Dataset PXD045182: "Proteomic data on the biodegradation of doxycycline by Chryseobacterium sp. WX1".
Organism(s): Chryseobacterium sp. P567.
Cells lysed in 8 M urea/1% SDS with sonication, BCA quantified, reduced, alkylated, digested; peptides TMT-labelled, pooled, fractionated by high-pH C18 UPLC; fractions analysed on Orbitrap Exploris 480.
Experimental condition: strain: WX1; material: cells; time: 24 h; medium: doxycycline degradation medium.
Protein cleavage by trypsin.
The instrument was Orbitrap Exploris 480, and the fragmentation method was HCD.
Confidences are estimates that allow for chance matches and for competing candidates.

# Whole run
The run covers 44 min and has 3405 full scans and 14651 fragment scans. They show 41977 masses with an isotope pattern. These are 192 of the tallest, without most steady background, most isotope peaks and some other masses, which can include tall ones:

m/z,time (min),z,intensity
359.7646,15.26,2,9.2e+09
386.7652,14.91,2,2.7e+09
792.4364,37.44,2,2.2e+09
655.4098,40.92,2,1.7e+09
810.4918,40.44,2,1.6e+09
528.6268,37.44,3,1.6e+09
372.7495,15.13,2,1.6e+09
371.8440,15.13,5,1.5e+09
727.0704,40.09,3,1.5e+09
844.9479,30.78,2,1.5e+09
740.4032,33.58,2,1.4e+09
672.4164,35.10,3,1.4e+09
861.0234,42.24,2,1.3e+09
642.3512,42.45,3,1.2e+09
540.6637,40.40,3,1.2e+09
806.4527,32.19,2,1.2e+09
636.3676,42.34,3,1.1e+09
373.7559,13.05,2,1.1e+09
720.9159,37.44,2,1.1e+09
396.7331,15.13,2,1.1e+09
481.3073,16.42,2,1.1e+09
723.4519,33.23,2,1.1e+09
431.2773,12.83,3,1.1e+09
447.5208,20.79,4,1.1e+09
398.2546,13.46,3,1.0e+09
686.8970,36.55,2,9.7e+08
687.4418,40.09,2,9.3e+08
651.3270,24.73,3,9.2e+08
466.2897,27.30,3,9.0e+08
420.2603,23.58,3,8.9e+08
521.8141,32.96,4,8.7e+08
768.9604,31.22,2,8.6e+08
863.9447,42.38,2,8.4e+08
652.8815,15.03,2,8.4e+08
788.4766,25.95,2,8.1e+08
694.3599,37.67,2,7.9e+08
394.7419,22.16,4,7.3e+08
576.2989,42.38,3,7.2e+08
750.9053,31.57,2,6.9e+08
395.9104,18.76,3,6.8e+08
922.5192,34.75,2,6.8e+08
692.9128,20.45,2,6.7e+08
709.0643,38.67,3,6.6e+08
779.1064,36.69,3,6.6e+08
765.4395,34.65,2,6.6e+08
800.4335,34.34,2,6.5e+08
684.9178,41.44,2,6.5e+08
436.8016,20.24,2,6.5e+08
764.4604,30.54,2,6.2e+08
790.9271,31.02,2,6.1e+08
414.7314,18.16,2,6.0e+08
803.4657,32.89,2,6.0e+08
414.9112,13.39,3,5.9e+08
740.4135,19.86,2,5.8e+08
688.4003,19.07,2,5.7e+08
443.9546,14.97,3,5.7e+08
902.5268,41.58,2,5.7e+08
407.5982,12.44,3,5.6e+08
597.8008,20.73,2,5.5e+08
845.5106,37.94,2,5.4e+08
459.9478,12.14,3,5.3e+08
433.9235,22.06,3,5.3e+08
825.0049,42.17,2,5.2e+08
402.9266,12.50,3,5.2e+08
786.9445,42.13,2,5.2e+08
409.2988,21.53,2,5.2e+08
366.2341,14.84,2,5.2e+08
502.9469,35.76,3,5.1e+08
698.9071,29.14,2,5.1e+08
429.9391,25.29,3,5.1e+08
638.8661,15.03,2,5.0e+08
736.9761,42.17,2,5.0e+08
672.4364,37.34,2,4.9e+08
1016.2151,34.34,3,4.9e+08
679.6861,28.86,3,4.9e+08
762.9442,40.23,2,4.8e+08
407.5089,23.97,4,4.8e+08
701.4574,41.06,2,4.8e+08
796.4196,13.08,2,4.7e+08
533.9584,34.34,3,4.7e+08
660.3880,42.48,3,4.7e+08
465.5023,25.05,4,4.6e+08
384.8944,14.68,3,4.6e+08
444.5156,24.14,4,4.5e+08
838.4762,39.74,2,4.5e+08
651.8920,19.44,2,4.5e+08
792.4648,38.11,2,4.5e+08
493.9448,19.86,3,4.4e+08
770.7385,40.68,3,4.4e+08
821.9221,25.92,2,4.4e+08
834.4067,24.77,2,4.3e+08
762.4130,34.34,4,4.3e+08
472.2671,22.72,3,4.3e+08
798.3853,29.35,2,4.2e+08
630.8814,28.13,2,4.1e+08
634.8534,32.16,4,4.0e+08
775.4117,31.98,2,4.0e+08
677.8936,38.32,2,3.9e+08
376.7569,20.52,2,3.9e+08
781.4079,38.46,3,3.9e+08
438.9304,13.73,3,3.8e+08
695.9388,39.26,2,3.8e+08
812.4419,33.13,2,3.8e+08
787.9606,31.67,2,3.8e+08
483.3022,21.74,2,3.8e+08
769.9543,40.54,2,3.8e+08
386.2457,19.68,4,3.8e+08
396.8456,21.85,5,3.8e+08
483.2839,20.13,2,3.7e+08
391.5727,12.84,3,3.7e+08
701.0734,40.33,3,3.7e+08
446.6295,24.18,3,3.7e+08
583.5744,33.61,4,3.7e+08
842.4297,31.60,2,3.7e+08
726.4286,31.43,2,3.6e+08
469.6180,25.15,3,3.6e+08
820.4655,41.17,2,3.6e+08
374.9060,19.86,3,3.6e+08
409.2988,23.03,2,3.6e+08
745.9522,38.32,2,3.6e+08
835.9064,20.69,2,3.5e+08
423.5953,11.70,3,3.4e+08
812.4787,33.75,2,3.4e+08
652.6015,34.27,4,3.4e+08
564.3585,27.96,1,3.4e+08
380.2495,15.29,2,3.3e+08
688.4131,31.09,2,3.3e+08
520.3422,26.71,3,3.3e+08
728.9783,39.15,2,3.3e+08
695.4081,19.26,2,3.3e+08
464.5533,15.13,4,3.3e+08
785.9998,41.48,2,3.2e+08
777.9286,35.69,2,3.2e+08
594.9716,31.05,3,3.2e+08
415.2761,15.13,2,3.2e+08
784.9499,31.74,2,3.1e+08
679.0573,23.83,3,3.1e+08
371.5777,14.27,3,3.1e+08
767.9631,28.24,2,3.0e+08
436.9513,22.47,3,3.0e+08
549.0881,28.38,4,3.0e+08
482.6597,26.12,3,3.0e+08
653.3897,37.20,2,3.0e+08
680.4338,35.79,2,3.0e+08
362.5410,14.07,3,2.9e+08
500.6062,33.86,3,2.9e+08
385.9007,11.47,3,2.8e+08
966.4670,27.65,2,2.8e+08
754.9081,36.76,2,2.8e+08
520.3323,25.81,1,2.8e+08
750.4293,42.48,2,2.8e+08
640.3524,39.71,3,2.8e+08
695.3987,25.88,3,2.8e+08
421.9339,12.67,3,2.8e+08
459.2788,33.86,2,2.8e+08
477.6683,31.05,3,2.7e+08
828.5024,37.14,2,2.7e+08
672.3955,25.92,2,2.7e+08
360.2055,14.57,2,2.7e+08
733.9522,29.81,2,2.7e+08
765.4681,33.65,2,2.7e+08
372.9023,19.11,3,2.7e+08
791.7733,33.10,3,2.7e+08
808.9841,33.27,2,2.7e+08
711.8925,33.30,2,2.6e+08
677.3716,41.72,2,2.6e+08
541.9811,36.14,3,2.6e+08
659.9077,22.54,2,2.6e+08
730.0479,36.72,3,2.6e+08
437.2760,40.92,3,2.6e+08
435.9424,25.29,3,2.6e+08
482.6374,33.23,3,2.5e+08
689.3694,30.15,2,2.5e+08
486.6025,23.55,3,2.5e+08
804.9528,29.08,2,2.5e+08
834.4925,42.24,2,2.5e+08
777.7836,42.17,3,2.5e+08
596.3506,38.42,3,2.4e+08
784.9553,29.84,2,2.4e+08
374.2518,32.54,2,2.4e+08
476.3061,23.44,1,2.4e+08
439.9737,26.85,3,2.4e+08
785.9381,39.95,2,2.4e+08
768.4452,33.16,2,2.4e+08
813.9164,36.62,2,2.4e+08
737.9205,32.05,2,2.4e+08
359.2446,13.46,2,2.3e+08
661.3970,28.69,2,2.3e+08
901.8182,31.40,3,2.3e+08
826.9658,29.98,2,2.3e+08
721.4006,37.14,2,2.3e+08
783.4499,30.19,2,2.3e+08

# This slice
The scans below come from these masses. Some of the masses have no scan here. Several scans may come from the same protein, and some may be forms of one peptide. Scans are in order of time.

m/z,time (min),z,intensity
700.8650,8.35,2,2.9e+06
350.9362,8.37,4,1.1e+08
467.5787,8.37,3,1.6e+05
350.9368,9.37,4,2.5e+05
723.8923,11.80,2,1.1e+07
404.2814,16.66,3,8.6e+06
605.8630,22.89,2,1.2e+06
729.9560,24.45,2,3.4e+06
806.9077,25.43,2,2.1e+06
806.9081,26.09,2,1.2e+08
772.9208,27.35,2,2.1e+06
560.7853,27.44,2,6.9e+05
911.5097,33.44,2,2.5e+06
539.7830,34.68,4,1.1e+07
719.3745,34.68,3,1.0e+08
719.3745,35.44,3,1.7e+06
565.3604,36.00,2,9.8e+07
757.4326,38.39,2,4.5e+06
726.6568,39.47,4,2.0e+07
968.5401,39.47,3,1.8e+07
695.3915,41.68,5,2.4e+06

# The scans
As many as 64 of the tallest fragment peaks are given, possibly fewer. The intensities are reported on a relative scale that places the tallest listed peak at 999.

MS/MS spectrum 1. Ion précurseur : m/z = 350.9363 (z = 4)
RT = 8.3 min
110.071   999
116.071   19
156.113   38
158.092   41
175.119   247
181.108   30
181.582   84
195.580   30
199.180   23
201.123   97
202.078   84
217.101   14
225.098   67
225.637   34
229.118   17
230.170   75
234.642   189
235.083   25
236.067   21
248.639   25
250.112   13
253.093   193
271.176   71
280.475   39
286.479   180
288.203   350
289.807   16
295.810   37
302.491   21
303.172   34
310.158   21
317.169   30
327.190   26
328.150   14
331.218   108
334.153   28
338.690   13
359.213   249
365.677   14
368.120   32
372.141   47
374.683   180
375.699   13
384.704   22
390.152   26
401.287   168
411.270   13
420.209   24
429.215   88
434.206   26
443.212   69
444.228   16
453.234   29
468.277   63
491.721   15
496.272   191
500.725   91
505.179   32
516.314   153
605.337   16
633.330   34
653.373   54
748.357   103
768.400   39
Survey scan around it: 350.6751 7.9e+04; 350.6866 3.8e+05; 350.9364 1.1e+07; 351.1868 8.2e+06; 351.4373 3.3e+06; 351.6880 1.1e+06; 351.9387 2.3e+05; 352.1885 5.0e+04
Explained peaks: 175.119 is y1 +R | 288.203 is y2 +I | 401.287 is y3 +I | 516.314 is y4 +D | 653.373 is y5 +H | 327.190 is y5(2+) | 768.400 is y6 +D | 384.704 is y6(2+) | 453.234 is y7(2+) +H | 302.491 is y7(3+) | 359.213 is b1 +(tmt)-E | 496.272 is b2 +H | 248.639 is b2(2+) | 633.330 is b3 +H | 317.169 is b3(2+) | 748.357 is b4 +D | 374.683 is b4(2+) | 443.212 is b5(2+) +H | 295.810 is b5(3+) | 500.725 is b6(2+) +D | 334.153 is b6(3+) | 158.092 is y1-NH3 | 271.176 is y2-NH3 | 375.699 is y6-H2O(2+) | 444.228 is y7-H2O(2+) | 365.677 is b4-H2O(2+) | 434.206 is b5-H2O(2+) | 491.721 is b6-H2O(2+) | 331.218 is a1 | 468.277 is a2 | 605.337 is a3 | 201.123 is internal-DI-CO | 225.098 is internal-HD-CO | 229.118 is internal-DI | 253.093 is internal-HD | 368.120 is internal-DHD | 390.152 is internal-HHD | 505.179 is internal-HDHD | 110.071 is Imm-H | 230.170 is tag ion
Top candidate: (tmt)-EHHDHDIIR
Est. probability: 0.99
From: Enoyl-CoA hydratase (EU348_20050, A0A411DSP0, Chryseobacterium indologenes)

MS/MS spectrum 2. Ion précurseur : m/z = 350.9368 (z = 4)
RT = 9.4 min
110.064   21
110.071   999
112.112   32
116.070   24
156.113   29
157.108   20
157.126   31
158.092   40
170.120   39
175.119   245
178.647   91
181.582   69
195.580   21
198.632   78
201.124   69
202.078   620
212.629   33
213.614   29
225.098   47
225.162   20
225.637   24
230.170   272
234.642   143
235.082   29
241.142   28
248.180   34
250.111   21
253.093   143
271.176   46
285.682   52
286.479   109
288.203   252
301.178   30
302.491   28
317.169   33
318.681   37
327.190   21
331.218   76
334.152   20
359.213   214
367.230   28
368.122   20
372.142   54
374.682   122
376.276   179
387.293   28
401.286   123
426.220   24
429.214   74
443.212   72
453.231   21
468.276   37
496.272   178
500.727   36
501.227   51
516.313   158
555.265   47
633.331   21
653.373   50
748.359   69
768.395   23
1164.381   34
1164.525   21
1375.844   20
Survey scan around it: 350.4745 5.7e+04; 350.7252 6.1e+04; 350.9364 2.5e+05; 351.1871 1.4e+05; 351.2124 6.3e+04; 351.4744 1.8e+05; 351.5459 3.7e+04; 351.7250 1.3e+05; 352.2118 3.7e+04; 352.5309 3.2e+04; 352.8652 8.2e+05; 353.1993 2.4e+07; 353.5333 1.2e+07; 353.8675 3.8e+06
The same precursor as scan 1. The peaks in common include that scan's y2, y3, y4, y5, y5(2+), y6, y7(2+) and y7(3+).
Explained peaks: 175.119 is y1 +R | 288.203 is y2 +I | 401.286 is y3 +I | 516.313 is y4 +D | 653.373 is y5 +H | 327.190 is y5(2+) | 768.395 is y6 +D | 453.231 is y7(2+) +H | 302.491 is y7(3+) | 359.213 is b1 +(tmt)-E | 496.272 is b2 +H | 633.331 is b3 +H | 317.169 is b3(2+) | 748.359 is b4 +D | 374.682 is b4(2+) | 443.212 is b5(2+) +H | 500.727 is b6(2+) +D | 334.152 is b6(3+) | 157.108 is y1-H2O | 158.092 is y1-NH3 | 271.176 is y2-NH3 | 318.681 is y5-NH3(2+) | 331.218 is a1 | 468.276 is a2 | 225.098 is internal-HD-CO | 253.093 is internal-HD | 368.122 is internal-DHD | 110.071 is Imm-H | 230.170 is tag ion
Top candidate: (tmt)-EHHDHDIIR
Est. probability: 0.99
From: Enoyl-CoA hydratase (EU348_20050, A0A411DSP0, Chryseobacterium indologenes)

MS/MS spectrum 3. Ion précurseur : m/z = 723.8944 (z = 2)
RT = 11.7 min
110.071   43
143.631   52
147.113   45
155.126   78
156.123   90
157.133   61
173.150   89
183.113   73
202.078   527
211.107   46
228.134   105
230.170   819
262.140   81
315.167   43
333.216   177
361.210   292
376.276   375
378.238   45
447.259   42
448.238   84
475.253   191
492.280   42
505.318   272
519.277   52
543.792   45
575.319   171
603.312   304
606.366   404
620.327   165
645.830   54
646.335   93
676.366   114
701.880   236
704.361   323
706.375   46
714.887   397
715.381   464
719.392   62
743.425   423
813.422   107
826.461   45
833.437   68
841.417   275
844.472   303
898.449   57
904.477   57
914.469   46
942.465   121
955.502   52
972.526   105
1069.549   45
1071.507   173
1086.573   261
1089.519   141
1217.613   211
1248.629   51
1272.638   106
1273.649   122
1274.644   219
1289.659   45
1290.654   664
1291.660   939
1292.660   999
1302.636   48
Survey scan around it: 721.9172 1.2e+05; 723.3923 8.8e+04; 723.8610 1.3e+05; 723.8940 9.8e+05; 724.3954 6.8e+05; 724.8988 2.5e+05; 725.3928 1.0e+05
Explained peaks: 376.276 is y1 +K(tmt) | 505.318 is y2 +E | 606.366 is y3 +T | 743.425 is y4 +H | 844.472 is y5 +T | 972.526 is y6 +Q | 1086.573 is y7 +N | 543.792 is y7(2+) | 361.210 is b1 +(tmt)-M | 475.253 is b2 +N | 603.312 is b3 +Q | 704.361 is b4 +T | 841.417 is b5 +H | 942.465 is b6 +T | 1071.507 is b7 +E | 826.461 is y5-H2O | 955.502 is y6-NH3 | 1069.549 is y7-NH3 | 333.216 is a1 | 447.259 is a2 | 575.319 is a3 | 676.366 is a4 | 813.422 is a5 | 914.469 is a6 | 714.887 is parent-H2O(2+) | 715.381 is parent-NH3(2+) | 110.071 is Imm-H | 230.170 is tag ion
Top candidate: (tmt)-MNQTHTEK(tmt)
Est. probability: 0.99
From: Pyridoxamine 5'-phosphate oxidase (EU348_03595, A0A411DJ08, Chryseobacterium indologenes)

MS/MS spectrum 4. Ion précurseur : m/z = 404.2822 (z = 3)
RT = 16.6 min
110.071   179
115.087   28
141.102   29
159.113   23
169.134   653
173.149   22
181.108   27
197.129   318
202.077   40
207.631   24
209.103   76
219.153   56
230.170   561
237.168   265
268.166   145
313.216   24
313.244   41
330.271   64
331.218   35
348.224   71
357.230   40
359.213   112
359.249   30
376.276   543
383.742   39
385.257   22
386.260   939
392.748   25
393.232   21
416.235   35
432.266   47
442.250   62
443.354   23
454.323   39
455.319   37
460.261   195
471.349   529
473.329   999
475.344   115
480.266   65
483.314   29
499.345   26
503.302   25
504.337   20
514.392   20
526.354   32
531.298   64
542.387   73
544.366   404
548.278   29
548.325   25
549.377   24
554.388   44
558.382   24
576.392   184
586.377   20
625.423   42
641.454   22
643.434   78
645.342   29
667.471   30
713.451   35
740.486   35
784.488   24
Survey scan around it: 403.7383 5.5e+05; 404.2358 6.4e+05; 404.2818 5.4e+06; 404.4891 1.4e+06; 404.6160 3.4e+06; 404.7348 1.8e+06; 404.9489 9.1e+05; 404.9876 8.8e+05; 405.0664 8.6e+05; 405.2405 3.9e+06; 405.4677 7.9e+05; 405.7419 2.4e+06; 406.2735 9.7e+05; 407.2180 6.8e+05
Explained peaks: 376.276 is y1 +K(tmt) | 473.329 is y2 +P | 237.168 is y2(2+) | 544.366 is y3 +A | 643.434 is y4 +V | 740.486 is y5 +P | 549.377 is y6(2+) +K(tmt) | 471.349 is b2 +IK(tmt) | 667.471 is b4 +PV | 359.249 is y1-NH3 | 455.319 is y2-H2O | 526.354 is y3-H2O | 625.423 is y4-H2O | 454.323 is b2-NH3 | 443.354 is a2 | 268.166 is internal-PVA | 554.388 is internal-K(tmt)PV | 230.170 is tag ion
Top candidate: IK(tmt)PVAPK(tmt)
Est. probability: 0.99
From: Pyridoxamine 5'-phosphate oxidase (EU348_03595, A0A411DJ08, Chryseobacterium indologenes)

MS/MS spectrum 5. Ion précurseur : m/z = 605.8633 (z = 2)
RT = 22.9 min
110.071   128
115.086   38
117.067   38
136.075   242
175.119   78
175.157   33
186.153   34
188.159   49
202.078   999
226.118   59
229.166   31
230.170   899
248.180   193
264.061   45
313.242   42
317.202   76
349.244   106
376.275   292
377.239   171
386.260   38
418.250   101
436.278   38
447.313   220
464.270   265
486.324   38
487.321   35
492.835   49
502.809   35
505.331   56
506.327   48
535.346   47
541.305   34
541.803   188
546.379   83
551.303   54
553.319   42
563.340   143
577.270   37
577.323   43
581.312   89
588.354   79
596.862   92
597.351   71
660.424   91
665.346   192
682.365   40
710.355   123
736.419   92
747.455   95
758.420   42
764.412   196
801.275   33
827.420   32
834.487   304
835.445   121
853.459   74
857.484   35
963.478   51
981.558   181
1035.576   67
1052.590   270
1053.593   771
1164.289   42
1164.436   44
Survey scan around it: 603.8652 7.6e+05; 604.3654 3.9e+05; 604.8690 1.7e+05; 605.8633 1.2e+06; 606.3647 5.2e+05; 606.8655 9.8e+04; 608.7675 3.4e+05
Explained peaks: 376.275 is y1 +K(tmt) | 447.313 is y2 +A | 546.379 is y3 +V | 660.424 is y4 +N | 747.455 is y5 +S | 834.487 is y6 +S | 377.239 is b1 +(tmt)-F | 464.270 is b2 +S | 551.303 is b3 +S | 665.346 is b4 +N | 764.412 is b5 +V | 835.445 is b6 +A | 349.244 is a1 | 436.278 is a2 | 736.419 is a5 | 596.862 is parent-H2O(2+) | 597.351 is parent-NH3(2+) | 230.170 is tag ion
Top candidate: (tmt)-FSSNVAK(tmt)
Est. probability: 0.99
From: Probable ATP-binding protein YbiT (EG352_17465, A0AAD1DX06, Chryseobacterium indologenes)

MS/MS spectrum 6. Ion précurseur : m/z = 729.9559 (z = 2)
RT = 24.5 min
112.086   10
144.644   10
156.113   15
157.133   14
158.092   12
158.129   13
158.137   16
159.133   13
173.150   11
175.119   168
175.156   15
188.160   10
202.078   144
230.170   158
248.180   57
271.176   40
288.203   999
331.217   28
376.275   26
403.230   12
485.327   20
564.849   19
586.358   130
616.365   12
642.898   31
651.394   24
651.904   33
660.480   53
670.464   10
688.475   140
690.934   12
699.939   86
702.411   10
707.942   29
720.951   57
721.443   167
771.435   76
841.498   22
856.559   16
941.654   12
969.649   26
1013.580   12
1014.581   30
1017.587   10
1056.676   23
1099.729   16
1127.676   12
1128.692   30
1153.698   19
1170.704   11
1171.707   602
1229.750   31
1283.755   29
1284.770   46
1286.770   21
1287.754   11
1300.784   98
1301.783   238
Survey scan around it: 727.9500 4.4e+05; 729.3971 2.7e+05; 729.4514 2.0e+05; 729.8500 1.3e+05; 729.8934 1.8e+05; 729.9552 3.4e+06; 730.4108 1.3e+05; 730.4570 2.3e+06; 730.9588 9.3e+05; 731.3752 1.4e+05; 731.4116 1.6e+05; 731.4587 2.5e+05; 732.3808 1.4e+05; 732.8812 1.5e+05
Explained peaks: 175.119 is y1 +R | 288.203 is y2 +L | 403.230 is y3 +D | 771.435 is y7 | 1128.692 is y8 +K(tmt) | 564.849 is y8(2+) | 331.217 is b1 +(tmt)-T | 688.475 is b2 +K(tmt) | 856.559 is b4 +PA | 969.649 is b5 +L | 485.327 is b5(2+) | 1056.676 is b6 +S | 1171.707 is b7 +D | 586.358 is b7(2+) | 642.898 is b8(2+) +L | 158.092 is y1-NH3 | 271.176 is y2-NH3 | 670.464 is b2-H2O | 1153.698 is b7-H2O | 660.480 is a2 | 941.654 is a5 | 720.951 is parent-H2O(2+) | 721.443 is parent-NH3(2+) | 112.086 is Imm-R-NH3 | 230.170 is tag ion
Top candidate: (tmt)-TK(tmt)PALSDLR
Est. probability: 0.99
From: Enoyl-CoA hydratase (EU348_20050, A0A411DSP0, Chryseobacterium indologenes)

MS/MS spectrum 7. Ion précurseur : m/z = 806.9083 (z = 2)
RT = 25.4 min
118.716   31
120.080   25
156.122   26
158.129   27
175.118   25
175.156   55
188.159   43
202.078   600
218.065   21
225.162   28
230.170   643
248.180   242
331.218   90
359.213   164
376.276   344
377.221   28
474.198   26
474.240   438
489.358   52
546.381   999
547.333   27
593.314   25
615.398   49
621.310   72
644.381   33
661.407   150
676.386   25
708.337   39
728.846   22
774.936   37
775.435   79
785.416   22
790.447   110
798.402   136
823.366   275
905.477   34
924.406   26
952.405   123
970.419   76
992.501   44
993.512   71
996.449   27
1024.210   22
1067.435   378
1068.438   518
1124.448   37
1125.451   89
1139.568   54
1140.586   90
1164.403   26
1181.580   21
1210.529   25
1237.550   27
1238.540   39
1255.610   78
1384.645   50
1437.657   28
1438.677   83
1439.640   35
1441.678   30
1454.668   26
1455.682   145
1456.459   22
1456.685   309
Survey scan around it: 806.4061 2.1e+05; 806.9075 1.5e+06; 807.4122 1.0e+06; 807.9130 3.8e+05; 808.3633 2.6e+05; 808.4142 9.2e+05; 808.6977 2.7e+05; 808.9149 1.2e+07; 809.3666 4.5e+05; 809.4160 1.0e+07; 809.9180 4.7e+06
Explained peaks: 376.276 is y1 +K(tmt) | 489.358 is y2 +I | 546.381 is y3 +G | 661.407 is y4 +D | 790.447 is y5 +E | 905.477 is y6 +D | 992.501 is y7 +S | 1139.568 is y8 +F | 359.213 is b1 +(tmt)-E | 474.240 is b2 +D | 621.310 is b3 +F | 708.337 is b4 +S | 823.366 is b5 +D | 952.405 is b6 +E | 1067.435 is b7 +D | 1124.448 is b8 +G | 1237.550 is b9 +I | 644.381 is y4-NH3 | 331.218 is a1 | 593.314 is a3 | 798.402 is parent-NH3(2+) | 120.080 is Imm-F | 230.170 is tag ion
Top candidate: (tmt)-EDFSDEDGIK(tmt)
Est. probability: 0.99
From: Probable ATP-binding protein YbiT (EG352_17465, A0AAD1DX06, Chryseobacterium indologenes)

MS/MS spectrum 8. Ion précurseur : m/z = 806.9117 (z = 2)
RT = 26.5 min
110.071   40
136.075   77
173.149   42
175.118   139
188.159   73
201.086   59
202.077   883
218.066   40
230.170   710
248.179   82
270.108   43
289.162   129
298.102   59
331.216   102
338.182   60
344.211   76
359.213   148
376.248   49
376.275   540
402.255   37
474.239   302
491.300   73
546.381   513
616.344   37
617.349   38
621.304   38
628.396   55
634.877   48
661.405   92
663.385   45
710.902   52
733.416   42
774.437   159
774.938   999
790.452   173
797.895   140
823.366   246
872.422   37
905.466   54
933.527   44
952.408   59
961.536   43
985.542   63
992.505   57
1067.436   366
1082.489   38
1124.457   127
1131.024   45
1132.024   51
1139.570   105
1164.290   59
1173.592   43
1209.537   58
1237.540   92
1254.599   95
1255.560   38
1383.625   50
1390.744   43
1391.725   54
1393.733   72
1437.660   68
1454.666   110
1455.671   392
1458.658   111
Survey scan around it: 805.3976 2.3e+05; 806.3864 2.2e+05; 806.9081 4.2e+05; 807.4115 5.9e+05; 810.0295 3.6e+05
Same precursor as scan 7. Recurring here: scan 7's b9, y1, y3, y4, y5, y6, y7 and y8.
Explained peaks: 376.275 is y1 +K(tmt) | 546.381 is y3 +GI | 661.405 is y4 +D | 790.452 is y5 +E | 905.466 is y6 +D | 992.505 is y7 +S | 1139.570 is y8 +F | 1254.599 is y9 +D | 359.213 is b1 +(tmt)-E | 474.239 is b2 +D | 621.304 is b3 +F | 823.366 is b5 +SD | 952.408 is b6 +E | 1067.436 is b7 +D | 1124.457 is b8 +G | 1237.540 is b9 +I | 331.216 is a1 | 1209.537 is a9 | 797.895 is parent-H2O(2+) | 230.170 is tag ion
Top candidate: (tmt)-EDFSDEDGIK(tmt)
Est. probability: 0.99
From: Probable ATP-binding protein YbiT (EG352_17465, A0AAD1DX06, Chryseobacterium indologenes)

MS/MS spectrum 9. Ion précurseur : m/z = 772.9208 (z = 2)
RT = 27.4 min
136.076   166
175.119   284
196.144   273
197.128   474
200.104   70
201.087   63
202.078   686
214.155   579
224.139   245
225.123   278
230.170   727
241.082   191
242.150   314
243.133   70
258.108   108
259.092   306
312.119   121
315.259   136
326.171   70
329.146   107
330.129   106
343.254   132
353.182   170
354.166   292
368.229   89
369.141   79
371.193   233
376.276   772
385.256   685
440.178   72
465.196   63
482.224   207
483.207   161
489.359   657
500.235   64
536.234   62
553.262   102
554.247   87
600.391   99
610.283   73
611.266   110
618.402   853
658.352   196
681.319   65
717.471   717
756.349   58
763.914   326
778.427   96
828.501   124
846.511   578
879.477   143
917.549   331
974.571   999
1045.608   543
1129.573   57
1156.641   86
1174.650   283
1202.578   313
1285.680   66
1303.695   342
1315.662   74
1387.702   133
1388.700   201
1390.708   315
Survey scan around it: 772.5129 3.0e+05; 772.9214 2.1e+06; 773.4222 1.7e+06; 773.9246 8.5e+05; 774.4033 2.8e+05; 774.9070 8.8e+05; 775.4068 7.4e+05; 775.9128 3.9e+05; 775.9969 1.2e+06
Explained peaks: 376.276 is y1 +K(tmt) | 489.359 is y2 +L | 618.402 is y3 +E | 717.471 is y4 +V | 846.511 is y5 +E | 917.549 is y6 +A | 974.571 is y7 +G | 1045.608 is y8 +A | 1174.650 is y9 +E | 1303.695 is y10 +E | 242.150 is b2 +QL | 371.193 is b3 +E | 500.235 is b4 +E | 600.391 is y3-H2O | 828.501 is y5-H2O | 1156.641 is y9-H2O | 1285.680 is y10-H2O | 224.139 is b2-H2O | 225.123 is b2-NH3 | 353.182 is b3-H2O | 354.166 is b3-NH3 | 482.224 is b4-H2O | 483.207 is b4-NH3 | 553.262 is b5-H2O | 554.247 is b5-NH3 | 610.283 is b6-H2O | 611.266 is b6-NH3 | 681.319 is b7-H2O | 214.155 is a2 | 763.914 is parent-H2O(2+) | 200.104 is internal-AGA | 201.087 is internal-EA | 241.082 is internal-EE-H2O | 243.133 is internal-LE | 258.108 is internal-EAG | 259.092 is internal-EE | 312.119 is internal-EEA-H2O | 329.146 is internal-EAGA | 330.129 is internal-EEA | 230.170 is tag ion
Top candidate: QLEEAGAEVELK(tmt)
Est. probability: 0.99
From: Large ribosomal subunit protein bL12 (rplL, A0A411DIF4, Chryseobacterium indologenes)

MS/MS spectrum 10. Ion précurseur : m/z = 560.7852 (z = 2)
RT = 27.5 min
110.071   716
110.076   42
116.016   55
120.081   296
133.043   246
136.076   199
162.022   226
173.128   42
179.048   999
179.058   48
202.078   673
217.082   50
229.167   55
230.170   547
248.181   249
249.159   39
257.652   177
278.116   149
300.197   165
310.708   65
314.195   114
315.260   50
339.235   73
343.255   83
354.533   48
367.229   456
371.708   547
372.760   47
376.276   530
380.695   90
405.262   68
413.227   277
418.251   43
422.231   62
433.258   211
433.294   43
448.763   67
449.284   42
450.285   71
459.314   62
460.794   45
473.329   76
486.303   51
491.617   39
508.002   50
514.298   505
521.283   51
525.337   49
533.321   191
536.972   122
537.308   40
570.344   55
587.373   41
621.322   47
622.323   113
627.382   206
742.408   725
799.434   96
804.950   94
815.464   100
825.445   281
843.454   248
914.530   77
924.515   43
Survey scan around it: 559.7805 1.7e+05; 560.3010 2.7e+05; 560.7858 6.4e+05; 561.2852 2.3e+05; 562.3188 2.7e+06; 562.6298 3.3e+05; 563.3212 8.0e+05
Explained peaks: 179.048 is y1 +C(cam) | 278.116 is y2 +V | 367.229 is b1 +(tmt)-H | 514.298 is b2 +F | 627.382 is b3 +L | 742.408 is b4 +D | 371.708 is b4(2+) | 843.454 is b5 +T | 422.231 is b5(2+) | 825.445 is b5-H2O | 413.227 is b5-H2O(2+) | 924.515 is b6-H2O | 339.235 is a1 | 486.303 is a2 | 815.464 is a5 | 217.082 is internal-DT | 110.071 is Imm-H | 120.081 is Imm-F | 133.043 is Imm-C(cam) | 230.170 is tag ion
Top candidate: (tmt)-HFLDTVC(cam)
Est. probability: 0.99
From: Probable ATP-binding protein YbiT (EG352_17465, A0AAD1DX06, Chryseobacterium indologenes)

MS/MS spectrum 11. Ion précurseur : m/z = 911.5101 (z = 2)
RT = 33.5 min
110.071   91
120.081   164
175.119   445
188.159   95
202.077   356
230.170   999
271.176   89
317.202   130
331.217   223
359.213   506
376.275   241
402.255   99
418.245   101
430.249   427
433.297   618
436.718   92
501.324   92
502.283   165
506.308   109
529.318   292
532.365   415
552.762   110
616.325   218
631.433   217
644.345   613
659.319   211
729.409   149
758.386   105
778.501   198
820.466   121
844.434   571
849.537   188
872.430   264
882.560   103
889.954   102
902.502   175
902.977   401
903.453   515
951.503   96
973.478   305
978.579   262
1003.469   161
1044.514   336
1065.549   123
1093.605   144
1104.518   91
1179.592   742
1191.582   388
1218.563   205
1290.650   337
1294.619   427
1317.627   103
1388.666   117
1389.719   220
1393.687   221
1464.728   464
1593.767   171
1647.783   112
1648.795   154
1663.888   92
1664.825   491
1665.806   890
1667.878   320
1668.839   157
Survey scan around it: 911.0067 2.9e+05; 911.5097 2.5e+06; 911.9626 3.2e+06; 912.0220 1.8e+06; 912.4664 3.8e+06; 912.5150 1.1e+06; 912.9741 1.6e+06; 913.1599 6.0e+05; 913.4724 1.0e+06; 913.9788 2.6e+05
Explained peaks: 376.275 is y1 +K(tmt) | 433.297 is y2 +G | 532.365 is y3 +V | 631.433 is y4 +V | 778.501 is y5 +F | 849.537 is y6 +A | 978.579 is y7 +E | 1093.605 is y8 +D | 317.202 is b1 +(tmt)-S | 502.283 is b3 +GQ | 616.325 is b4 +N | 729.409 is b5 +L | 844.434 is b6 +D | 973.478 is b7 +E | 1044.514 is b8 +A | 1191.582 is b9 +F | 1290.650 is b10 +V | 1389.719 is b11 +V | 902.502 is parent-H2O(2+) | 120.081 is Imm-F | 230.170 is tag ion
Top candidate: (tmt)-SGQNLDEAFVVGK(tmt)
Est. probability: 0.99
From: Enoyl-CoA hydratase (EU348_20050, A0A411DSP0, Chryseobacterium indologenes)

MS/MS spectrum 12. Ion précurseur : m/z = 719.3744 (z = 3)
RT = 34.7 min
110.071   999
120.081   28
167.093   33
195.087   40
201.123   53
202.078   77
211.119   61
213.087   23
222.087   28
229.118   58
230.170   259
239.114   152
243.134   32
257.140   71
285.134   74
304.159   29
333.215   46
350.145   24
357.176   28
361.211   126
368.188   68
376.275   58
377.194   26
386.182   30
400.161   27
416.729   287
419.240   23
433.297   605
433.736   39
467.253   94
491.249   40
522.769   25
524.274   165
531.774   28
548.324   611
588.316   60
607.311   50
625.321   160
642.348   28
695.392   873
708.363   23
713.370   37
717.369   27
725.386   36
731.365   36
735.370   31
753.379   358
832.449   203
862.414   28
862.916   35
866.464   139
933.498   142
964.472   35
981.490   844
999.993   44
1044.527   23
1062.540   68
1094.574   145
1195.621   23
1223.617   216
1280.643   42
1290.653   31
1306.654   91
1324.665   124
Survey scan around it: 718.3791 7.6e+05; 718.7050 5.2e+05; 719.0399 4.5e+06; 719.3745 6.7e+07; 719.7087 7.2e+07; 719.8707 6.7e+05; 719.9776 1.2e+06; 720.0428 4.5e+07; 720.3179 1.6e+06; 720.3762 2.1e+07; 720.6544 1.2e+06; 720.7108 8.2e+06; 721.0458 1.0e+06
Explained peaks: 376.275 is y1 +K(tmt) | 433.297 is y2 +G | 548.324 is y3 +D | 695.392 is y4 +F | 832.449 is y5 +H | 416.729 is y5(2+) | 933.498 is y6 +T | 467.253 is y6(2+) | 1062.540 is y7 +E | 531.774 is y7(2+) | 588.316 is y8(2+) +I | 1290.653 is y9 +D | 361.211 is b1 +(tmt)-M | 524.274 is b2 +Y | 625.321 is b3 +T | 753.379 is b4 +Q | 866.464 is b5 +L | 981.490 is b6 +D | 1094.574 is b7 +I | 1223.617 is b8 +E | 1324.665 is b9 +T | 731.365 is b10(2+) +H | 862.414 is b12(2+) +FD | 1044.527 is y7-H2O | 522.769 is y7-H2O(2+) | 607.311 is b3-H2O | 735.370 is b4-H2O | 964.472 is b6-NH3 | 1306.654 is b9-H2O | 333.215 is a1 | 725.386 is a4 | 1195.621 is a8 | 713.370 is parent-H2O(3+) | 201.123 is internal-LD-CO | 211.119 is internal-TH-CO | 229.118 is internal-LD | 239.114 is internal-TH | 243.134 is internal-IE | 257.140 is internal-HF-CO | 285.134 is internal-HF | 357.176 is internal-QLD | 386.182 is internal-THF | 400.161 is internal-HFD | 110.071 is Imm-H | 120.081 is Imm-F | 230.170 is tag ion | 862.916 is b12(2+) isotope
Top candidate: (tmt)-MYTQLDIETHFDGK(tmt)
Est. probability: 0.99
From: Enoyl-CoA hydratase (EU348_20050, A0A411DSP0, Chryseobacterium indologenes)

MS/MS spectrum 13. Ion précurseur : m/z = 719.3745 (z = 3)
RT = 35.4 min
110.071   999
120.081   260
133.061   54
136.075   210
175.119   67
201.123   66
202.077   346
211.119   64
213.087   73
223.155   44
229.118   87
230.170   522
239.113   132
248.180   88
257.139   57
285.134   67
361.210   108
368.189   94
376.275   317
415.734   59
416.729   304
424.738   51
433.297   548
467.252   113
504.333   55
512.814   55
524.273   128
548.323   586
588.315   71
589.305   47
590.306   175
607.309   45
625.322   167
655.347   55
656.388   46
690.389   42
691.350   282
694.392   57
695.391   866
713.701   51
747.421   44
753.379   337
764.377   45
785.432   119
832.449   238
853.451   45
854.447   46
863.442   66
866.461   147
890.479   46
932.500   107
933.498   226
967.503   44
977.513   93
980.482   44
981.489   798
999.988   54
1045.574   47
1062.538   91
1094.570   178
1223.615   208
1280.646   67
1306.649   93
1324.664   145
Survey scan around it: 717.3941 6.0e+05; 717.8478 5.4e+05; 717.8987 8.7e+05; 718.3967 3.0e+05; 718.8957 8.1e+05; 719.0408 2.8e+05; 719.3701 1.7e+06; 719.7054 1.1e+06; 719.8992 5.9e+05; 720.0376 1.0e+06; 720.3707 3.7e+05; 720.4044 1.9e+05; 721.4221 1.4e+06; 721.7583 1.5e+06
The same precursor as scan 12. Shared peaks include scan 12's y3, y4, y5, y5(2+), y6, y6(2+), y7 and y8(2+).
Explained peaks: 376.275 is y1 +K(tmt) | 433.297 is y2 +G | 548.323 is y3 +D | 695.391 is y4 +F | 832.449 is y5 +H | 416.729 is y5(2+) | 933.498 is y6 +T | 467.252 is y6(2+) | 1062.538 is y7 +E | 588.315 is y8(2+) +I | 361.210 is b1 +(tmt)-M | 524.273 is b2 +Y | 625.322 is b3 +T | 753.379 is b4 +Q | 866.461 is b5 +L | 981.489 is b6 +D | 1094.570 is b7 +I | 1223.615 is b8 +E | 1324.664 is b9 +T | 607.309 is b3-H2O | 1306.649 is b9-H2O | 713.701 is parent-NH3(3+) | 201.123 is internal-LD-CO | 211.119 is internal-TH-CO | 229.118 is internal-LD | 239.113 is internal-TH | 257.139 is internal-HF-CO | 285.134 is internal-HF | 110.071 is Imm-H | 120.081 is Imm-F | 136.075 is Imm-Y | 230.170 is tag ion
Top candidate: (tmt)-MYTQLDIETHFDGK(tmt)
Est. probability: 0.99
From: Enoyl-CoA hydratase (EU348_20050, A0A411DSP0, Chryseobacterium indologenes)

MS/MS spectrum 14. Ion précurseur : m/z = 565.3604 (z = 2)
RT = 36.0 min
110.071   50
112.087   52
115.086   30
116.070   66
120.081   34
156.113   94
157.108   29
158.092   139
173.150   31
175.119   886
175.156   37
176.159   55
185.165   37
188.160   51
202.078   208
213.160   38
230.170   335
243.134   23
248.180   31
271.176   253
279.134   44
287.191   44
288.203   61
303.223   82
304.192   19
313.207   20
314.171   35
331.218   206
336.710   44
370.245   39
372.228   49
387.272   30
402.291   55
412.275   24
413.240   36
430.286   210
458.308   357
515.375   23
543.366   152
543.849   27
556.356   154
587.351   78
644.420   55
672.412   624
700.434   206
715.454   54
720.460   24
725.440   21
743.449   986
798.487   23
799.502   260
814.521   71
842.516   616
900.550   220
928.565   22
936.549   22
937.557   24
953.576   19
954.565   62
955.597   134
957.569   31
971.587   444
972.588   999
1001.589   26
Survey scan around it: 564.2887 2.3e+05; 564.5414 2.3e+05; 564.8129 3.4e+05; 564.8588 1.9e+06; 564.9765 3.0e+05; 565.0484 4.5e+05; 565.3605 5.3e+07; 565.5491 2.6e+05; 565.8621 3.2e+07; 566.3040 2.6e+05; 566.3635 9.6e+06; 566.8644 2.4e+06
Explained peaks: 175.119 is y1 +R | 288.203 is y2 +L | 387.272 is y3 +V | 458.308 is y4 +A | 587.351 is y5 +E | 700.434 is y6 +L | 799.502 is y7 +V | 331.218 is b1 +(tmt)-T | 430.286 is b2 +V | 543.366 is b3 +L | 672.412 is b4 +E | 743.449 is b5 +A | 842.516 is b6 +V | 955.597 is b7 +L | 157.108 is y1-H2O | 158.092 is y1-NH3 | 271.176 is y2-NH3 | 370.245 is y3-NH3 | 412.275 is b2-H2O | 725.440 is b5-H2O | 303.223 is a1 | 402.291 is a2 | 515.375 is a3 | 644.420 is a4 | 715.454 is a5 | 814.521 is a6 | 556.356 is parent-H2O(2+) | 185.165 is internal-VL-CO | 213.160 is internal-VL | 243.134 is internal-LE | 314.171 is internal-LEA | 413.240 is internal-VLEA | 112.087 is Imm-R-NH3 | 230.170 is tag ion
Top candidate: (tmt)-TVLEAVLR
Est. probability: 0.99
From: Probable ATP-binding protein YbiT (EG352_17465, A0AAD1DX06, Chryseobacterium indologenes)

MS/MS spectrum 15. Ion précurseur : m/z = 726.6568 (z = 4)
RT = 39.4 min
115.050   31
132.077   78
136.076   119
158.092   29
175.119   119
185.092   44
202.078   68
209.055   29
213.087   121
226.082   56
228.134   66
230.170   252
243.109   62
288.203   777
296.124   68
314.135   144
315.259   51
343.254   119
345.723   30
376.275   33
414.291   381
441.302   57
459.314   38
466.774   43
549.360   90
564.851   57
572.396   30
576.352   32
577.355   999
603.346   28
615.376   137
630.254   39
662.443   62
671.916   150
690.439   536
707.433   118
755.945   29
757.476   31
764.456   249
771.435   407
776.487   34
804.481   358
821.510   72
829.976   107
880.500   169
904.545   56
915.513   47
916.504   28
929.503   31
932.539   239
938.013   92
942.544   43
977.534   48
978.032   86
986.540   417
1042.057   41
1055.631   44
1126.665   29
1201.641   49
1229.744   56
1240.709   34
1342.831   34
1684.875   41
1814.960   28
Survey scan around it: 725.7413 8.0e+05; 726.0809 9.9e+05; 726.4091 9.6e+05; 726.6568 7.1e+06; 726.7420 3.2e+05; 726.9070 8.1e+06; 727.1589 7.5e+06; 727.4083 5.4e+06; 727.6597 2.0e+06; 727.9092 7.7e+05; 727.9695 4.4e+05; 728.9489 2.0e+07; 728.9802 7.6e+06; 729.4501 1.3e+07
Relative to scan 6, this peptide measures about 1444.70 Da heavier. Recurring here: scan 6's y1, y2, y7 and y8(2+).
Explained peaks: 175.119 is y1 +R | 288.203 is y2 +L | 603.346 is y5 +LSD | 771.435 is y7 +PA | 564.851 is y8(2+) +K(tmt) | 1229.744 is y9 +T | 615.376 is y9(2+) | 1342.831 is y10 +L | 671.916 is y10(2+) | 707.433 is y11(2+) +A | 764.456 is y12(2+) +N | 829.976 is y13(2+) +M | 880.500 is y14(2+) +T | 938.013 is y15(2+) +D | 986.540 is y16(2+) +P | 343.254 is b1 +(tmt)-I | 414.291 is b2 +A | 577.355 is b3 +Y | 690.439 is b4 +L | 804.481 is b5 +N | 932.539 is b6 +Q | 158.092 is y1-NH3 | 755.945 is y12-NH3(2+) | 929.503 is y15-NH3(2+) | 977.534 is y16-H2O(2+) | 978.032 is y16-NH3(2+) | 1042.057 is y17-NH3(2+) | 915.513 is b6-NH3 | 315.259 is a1 | 549.360 is a3 | 662.443 is a4 | 776.487 is a5 | 904.545 is a6 | 185.092 is internal-PD-CO | 213.087 is internal-PD | 228.134 is internal-LN | 243.109 is internal-NQ | 296.124 is internal-PDT-H2O | 314.135 is internal-PDT | 441.302 is internal-TK(tmt)-H2O | 459.314 is internal-TK(tmt) | 572.396 is internal-LTK(tmt) | 630.254 is internal-PDTMNA | 136.076 is Imm-Y | 230.170 is tag ion
Top candidate: (tmt)-IAYLNQPDTMNALTK(tmt)PALSDLR
Est. probability: 0.99
From: Enoyl-CoA hydratase (EU348_20050, A0A411DSP0, Chryseobacterium indologenes)

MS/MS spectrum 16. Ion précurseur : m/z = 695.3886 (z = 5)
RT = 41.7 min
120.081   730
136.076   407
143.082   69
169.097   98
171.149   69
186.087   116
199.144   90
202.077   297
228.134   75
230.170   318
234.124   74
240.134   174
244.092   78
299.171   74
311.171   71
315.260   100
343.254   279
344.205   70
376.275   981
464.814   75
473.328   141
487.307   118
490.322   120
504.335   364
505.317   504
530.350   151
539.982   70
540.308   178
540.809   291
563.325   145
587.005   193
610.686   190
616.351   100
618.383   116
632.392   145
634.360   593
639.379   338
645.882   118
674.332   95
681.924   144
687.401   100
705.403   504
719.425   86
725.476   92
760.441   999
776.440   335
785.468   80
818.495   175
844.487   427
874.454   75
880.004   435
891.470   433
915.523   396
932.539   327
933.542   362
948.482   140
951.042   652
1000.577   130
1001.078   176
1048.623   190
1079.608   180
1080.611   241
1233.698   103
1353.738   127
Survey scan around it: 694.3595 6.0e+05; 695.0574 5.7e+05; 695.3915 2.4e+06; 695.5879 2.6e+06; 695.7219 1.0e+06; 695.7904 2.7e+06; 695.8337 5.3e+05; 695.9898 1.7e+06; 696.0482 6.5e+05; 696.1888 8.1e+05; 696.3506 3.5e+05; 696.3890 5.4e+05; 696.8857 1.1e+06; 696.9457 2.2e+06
Explained peaks: 376.275 is y1 +K(tmt) | 505.317 is y2 +E | 634.360 is y3 +E | 705.403 is y4 +A | 776.440 is y5 +A | 948.482 is y7 +GD | 343.254 is b1 +(tmt)-I | 464.814 is b4(2+) +LK(tmt)D | 639.379 is b7(2+) +EYG | 760.441 is b9(2+) +IE | 844.487 is b11(2+) +PA | 880.004 is b12(2+) +A | 915.523 is b13(2+) +A | 951.042 is b14(2+) +A | 1000.577 is b15(2+) +V | 487.307 is y2-H2O | 616.351 is y3-H2O | 315.260 is a1 | 143.082 is internal-AA | 169.097 is internal-PA | 171.149 is internal-VV-CO | 186.087 is internal-AGG | 199.144 is internal-VV | 240.134 is internal-PAA | 244.092 is internal-AGD | 299.171 is internal-VAAG | 311.171 is internal-PAAA | 136.076 is Imm-Y | 230.170 is tag ion | 1001.078 is b15(2+) isotope
Top candidate: (tmt)-ILK(tmt)DEYGIEPAAAAVVVAAGGAGDAAEEK(tmt)
Est. probability: 0.99
From: Large ribosomal subunit protein bL12 (rplL, A0A411DIF4, Chryseobacterium indologenes)

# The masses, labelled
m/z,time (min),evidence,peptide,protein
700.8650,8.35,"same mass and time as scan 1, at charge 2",(tmt)-EHHDHDIIR,Enoyl-CoA hydratase (A0A411DSP0)
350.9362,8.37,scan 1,(tmt)-EHHDHDIIR,Enoyl-CoA hydratase (A0A411DSP0)
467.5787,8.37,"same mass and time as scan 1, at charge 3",(tmt)-EHHDHDIIR,Enoyl-CoA hydratase (A0A411DSP0)
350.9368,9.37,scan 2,(tmt)-EHHDHDIIR,Enoyl-CoA hydratase (A0A411DSP0)
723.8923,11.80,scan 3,(tmt)-MNQTHTEK(tmt),Pyridoxamine 5'-phosphate oxidase (A0A411DJ08)
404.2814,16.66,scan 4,IK(tmt)PVAPK(tmt),Pyridoxamine 5'-phosphate oxidase (A0A411DJ08)
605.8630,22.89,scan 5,(tmt)-FSSNVAK(tmt),Probable ATP-binding protein YbiT (A0AAD1DX06)
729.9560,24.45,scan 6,(tmt)-TK(tmt)PALSDLR,Enoyl-CoA hydratase (A0A411DSP0)
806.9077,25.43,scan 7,(tmt)-EDFSDEDGIK(tmt),Probable ATP-binding protein YbiT (A0AAD1DX06)
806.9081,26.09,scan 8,(tmt)-EDFSDEDGIK(tmt),Probable ATP-binding protein YbiT (A0AAD1DX06)
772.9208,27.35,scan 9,QLEEAGAEVELK(tmt),rplL
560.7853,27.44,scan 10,(tmt)-HFLDTVC(cam),Probable ATP-binding protein YbiT (A0AAD1DX06)
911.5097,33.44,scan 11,(tmt)-SGQNLDEAFVVGK(tmt),Enoyl-CoA hydratase (A0A411DSP0)
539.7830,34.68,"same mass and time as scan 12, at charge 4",(tmt)-MYTQLDIETHFDGK(tmt),Enoyl-CoA hydratase (A0A411DSP0)
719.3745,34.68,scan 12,(tmt)-MYTQLDIETHFDGK(tmt),Enoyl-CoA hydratase (A0A411DSP0)
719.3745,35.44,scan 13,(tmt)-MYTQLDIETHFDGK(tmt),Enoyl-CoA hydratase (A0A411DSP0)
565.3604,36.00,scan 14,(tmt)-TVLEAVLR,Probable ATP-binding protein YbiT (A0AAD1DX06)
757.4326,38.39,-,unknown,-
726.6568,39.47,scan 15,(tmt)-IAYLNQPDTMNALTK(tmt)PALSDLR,Enoyl-CoA hydratase (A0A411DSP0)
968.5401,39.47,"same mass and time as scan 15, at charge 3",(tmt)-IAYLNQPDTMNALTK(tmt)PALSDLR,Enoyl-CoA hydratase (A0A411DSP0)
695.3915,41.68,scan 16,(tmt)-ILK(tmt)DEYGIEPAAAAVVVAAGGAGDAAEEK(tmt),rplL

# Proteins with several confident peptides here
- Scans 1, 2, 6, 11, 12, 13 and 15: 5 peptides of Enoyl-CoA hydratase (EU348_20050, A0A411DSP0, Chryseobacterium indologenes). These scans cover residues 1-14, 17-38 and 64-85 of its 266 residues.
- Scans 3 and 4: 2 peptides of Pyridoxamine 5'-phosphate oxidase (EU348_03595, A0A411DJ08, Chryseobacterium indologenes). These scans cover residues 1-8 and 10-16 of its 172 residues.
- Scans 5, 7, 8, 10 and 14: 4 peptides of Probable ATP-binding protein YbiT (EG352_17465, A0AAD1DX06, Chryseobacterium indologenes). These scans cover residues 80-87, 106-115, 213-219 and 272-278 of its 540 residues.
- Scans 9 and 16: 2 peptides of Large ribosomal subunit protein bL12 (rplL, A0A411DIF4, Chryseobacterium indologenes). These scans cover residues 25-53 and 111-122 of its 122 residues.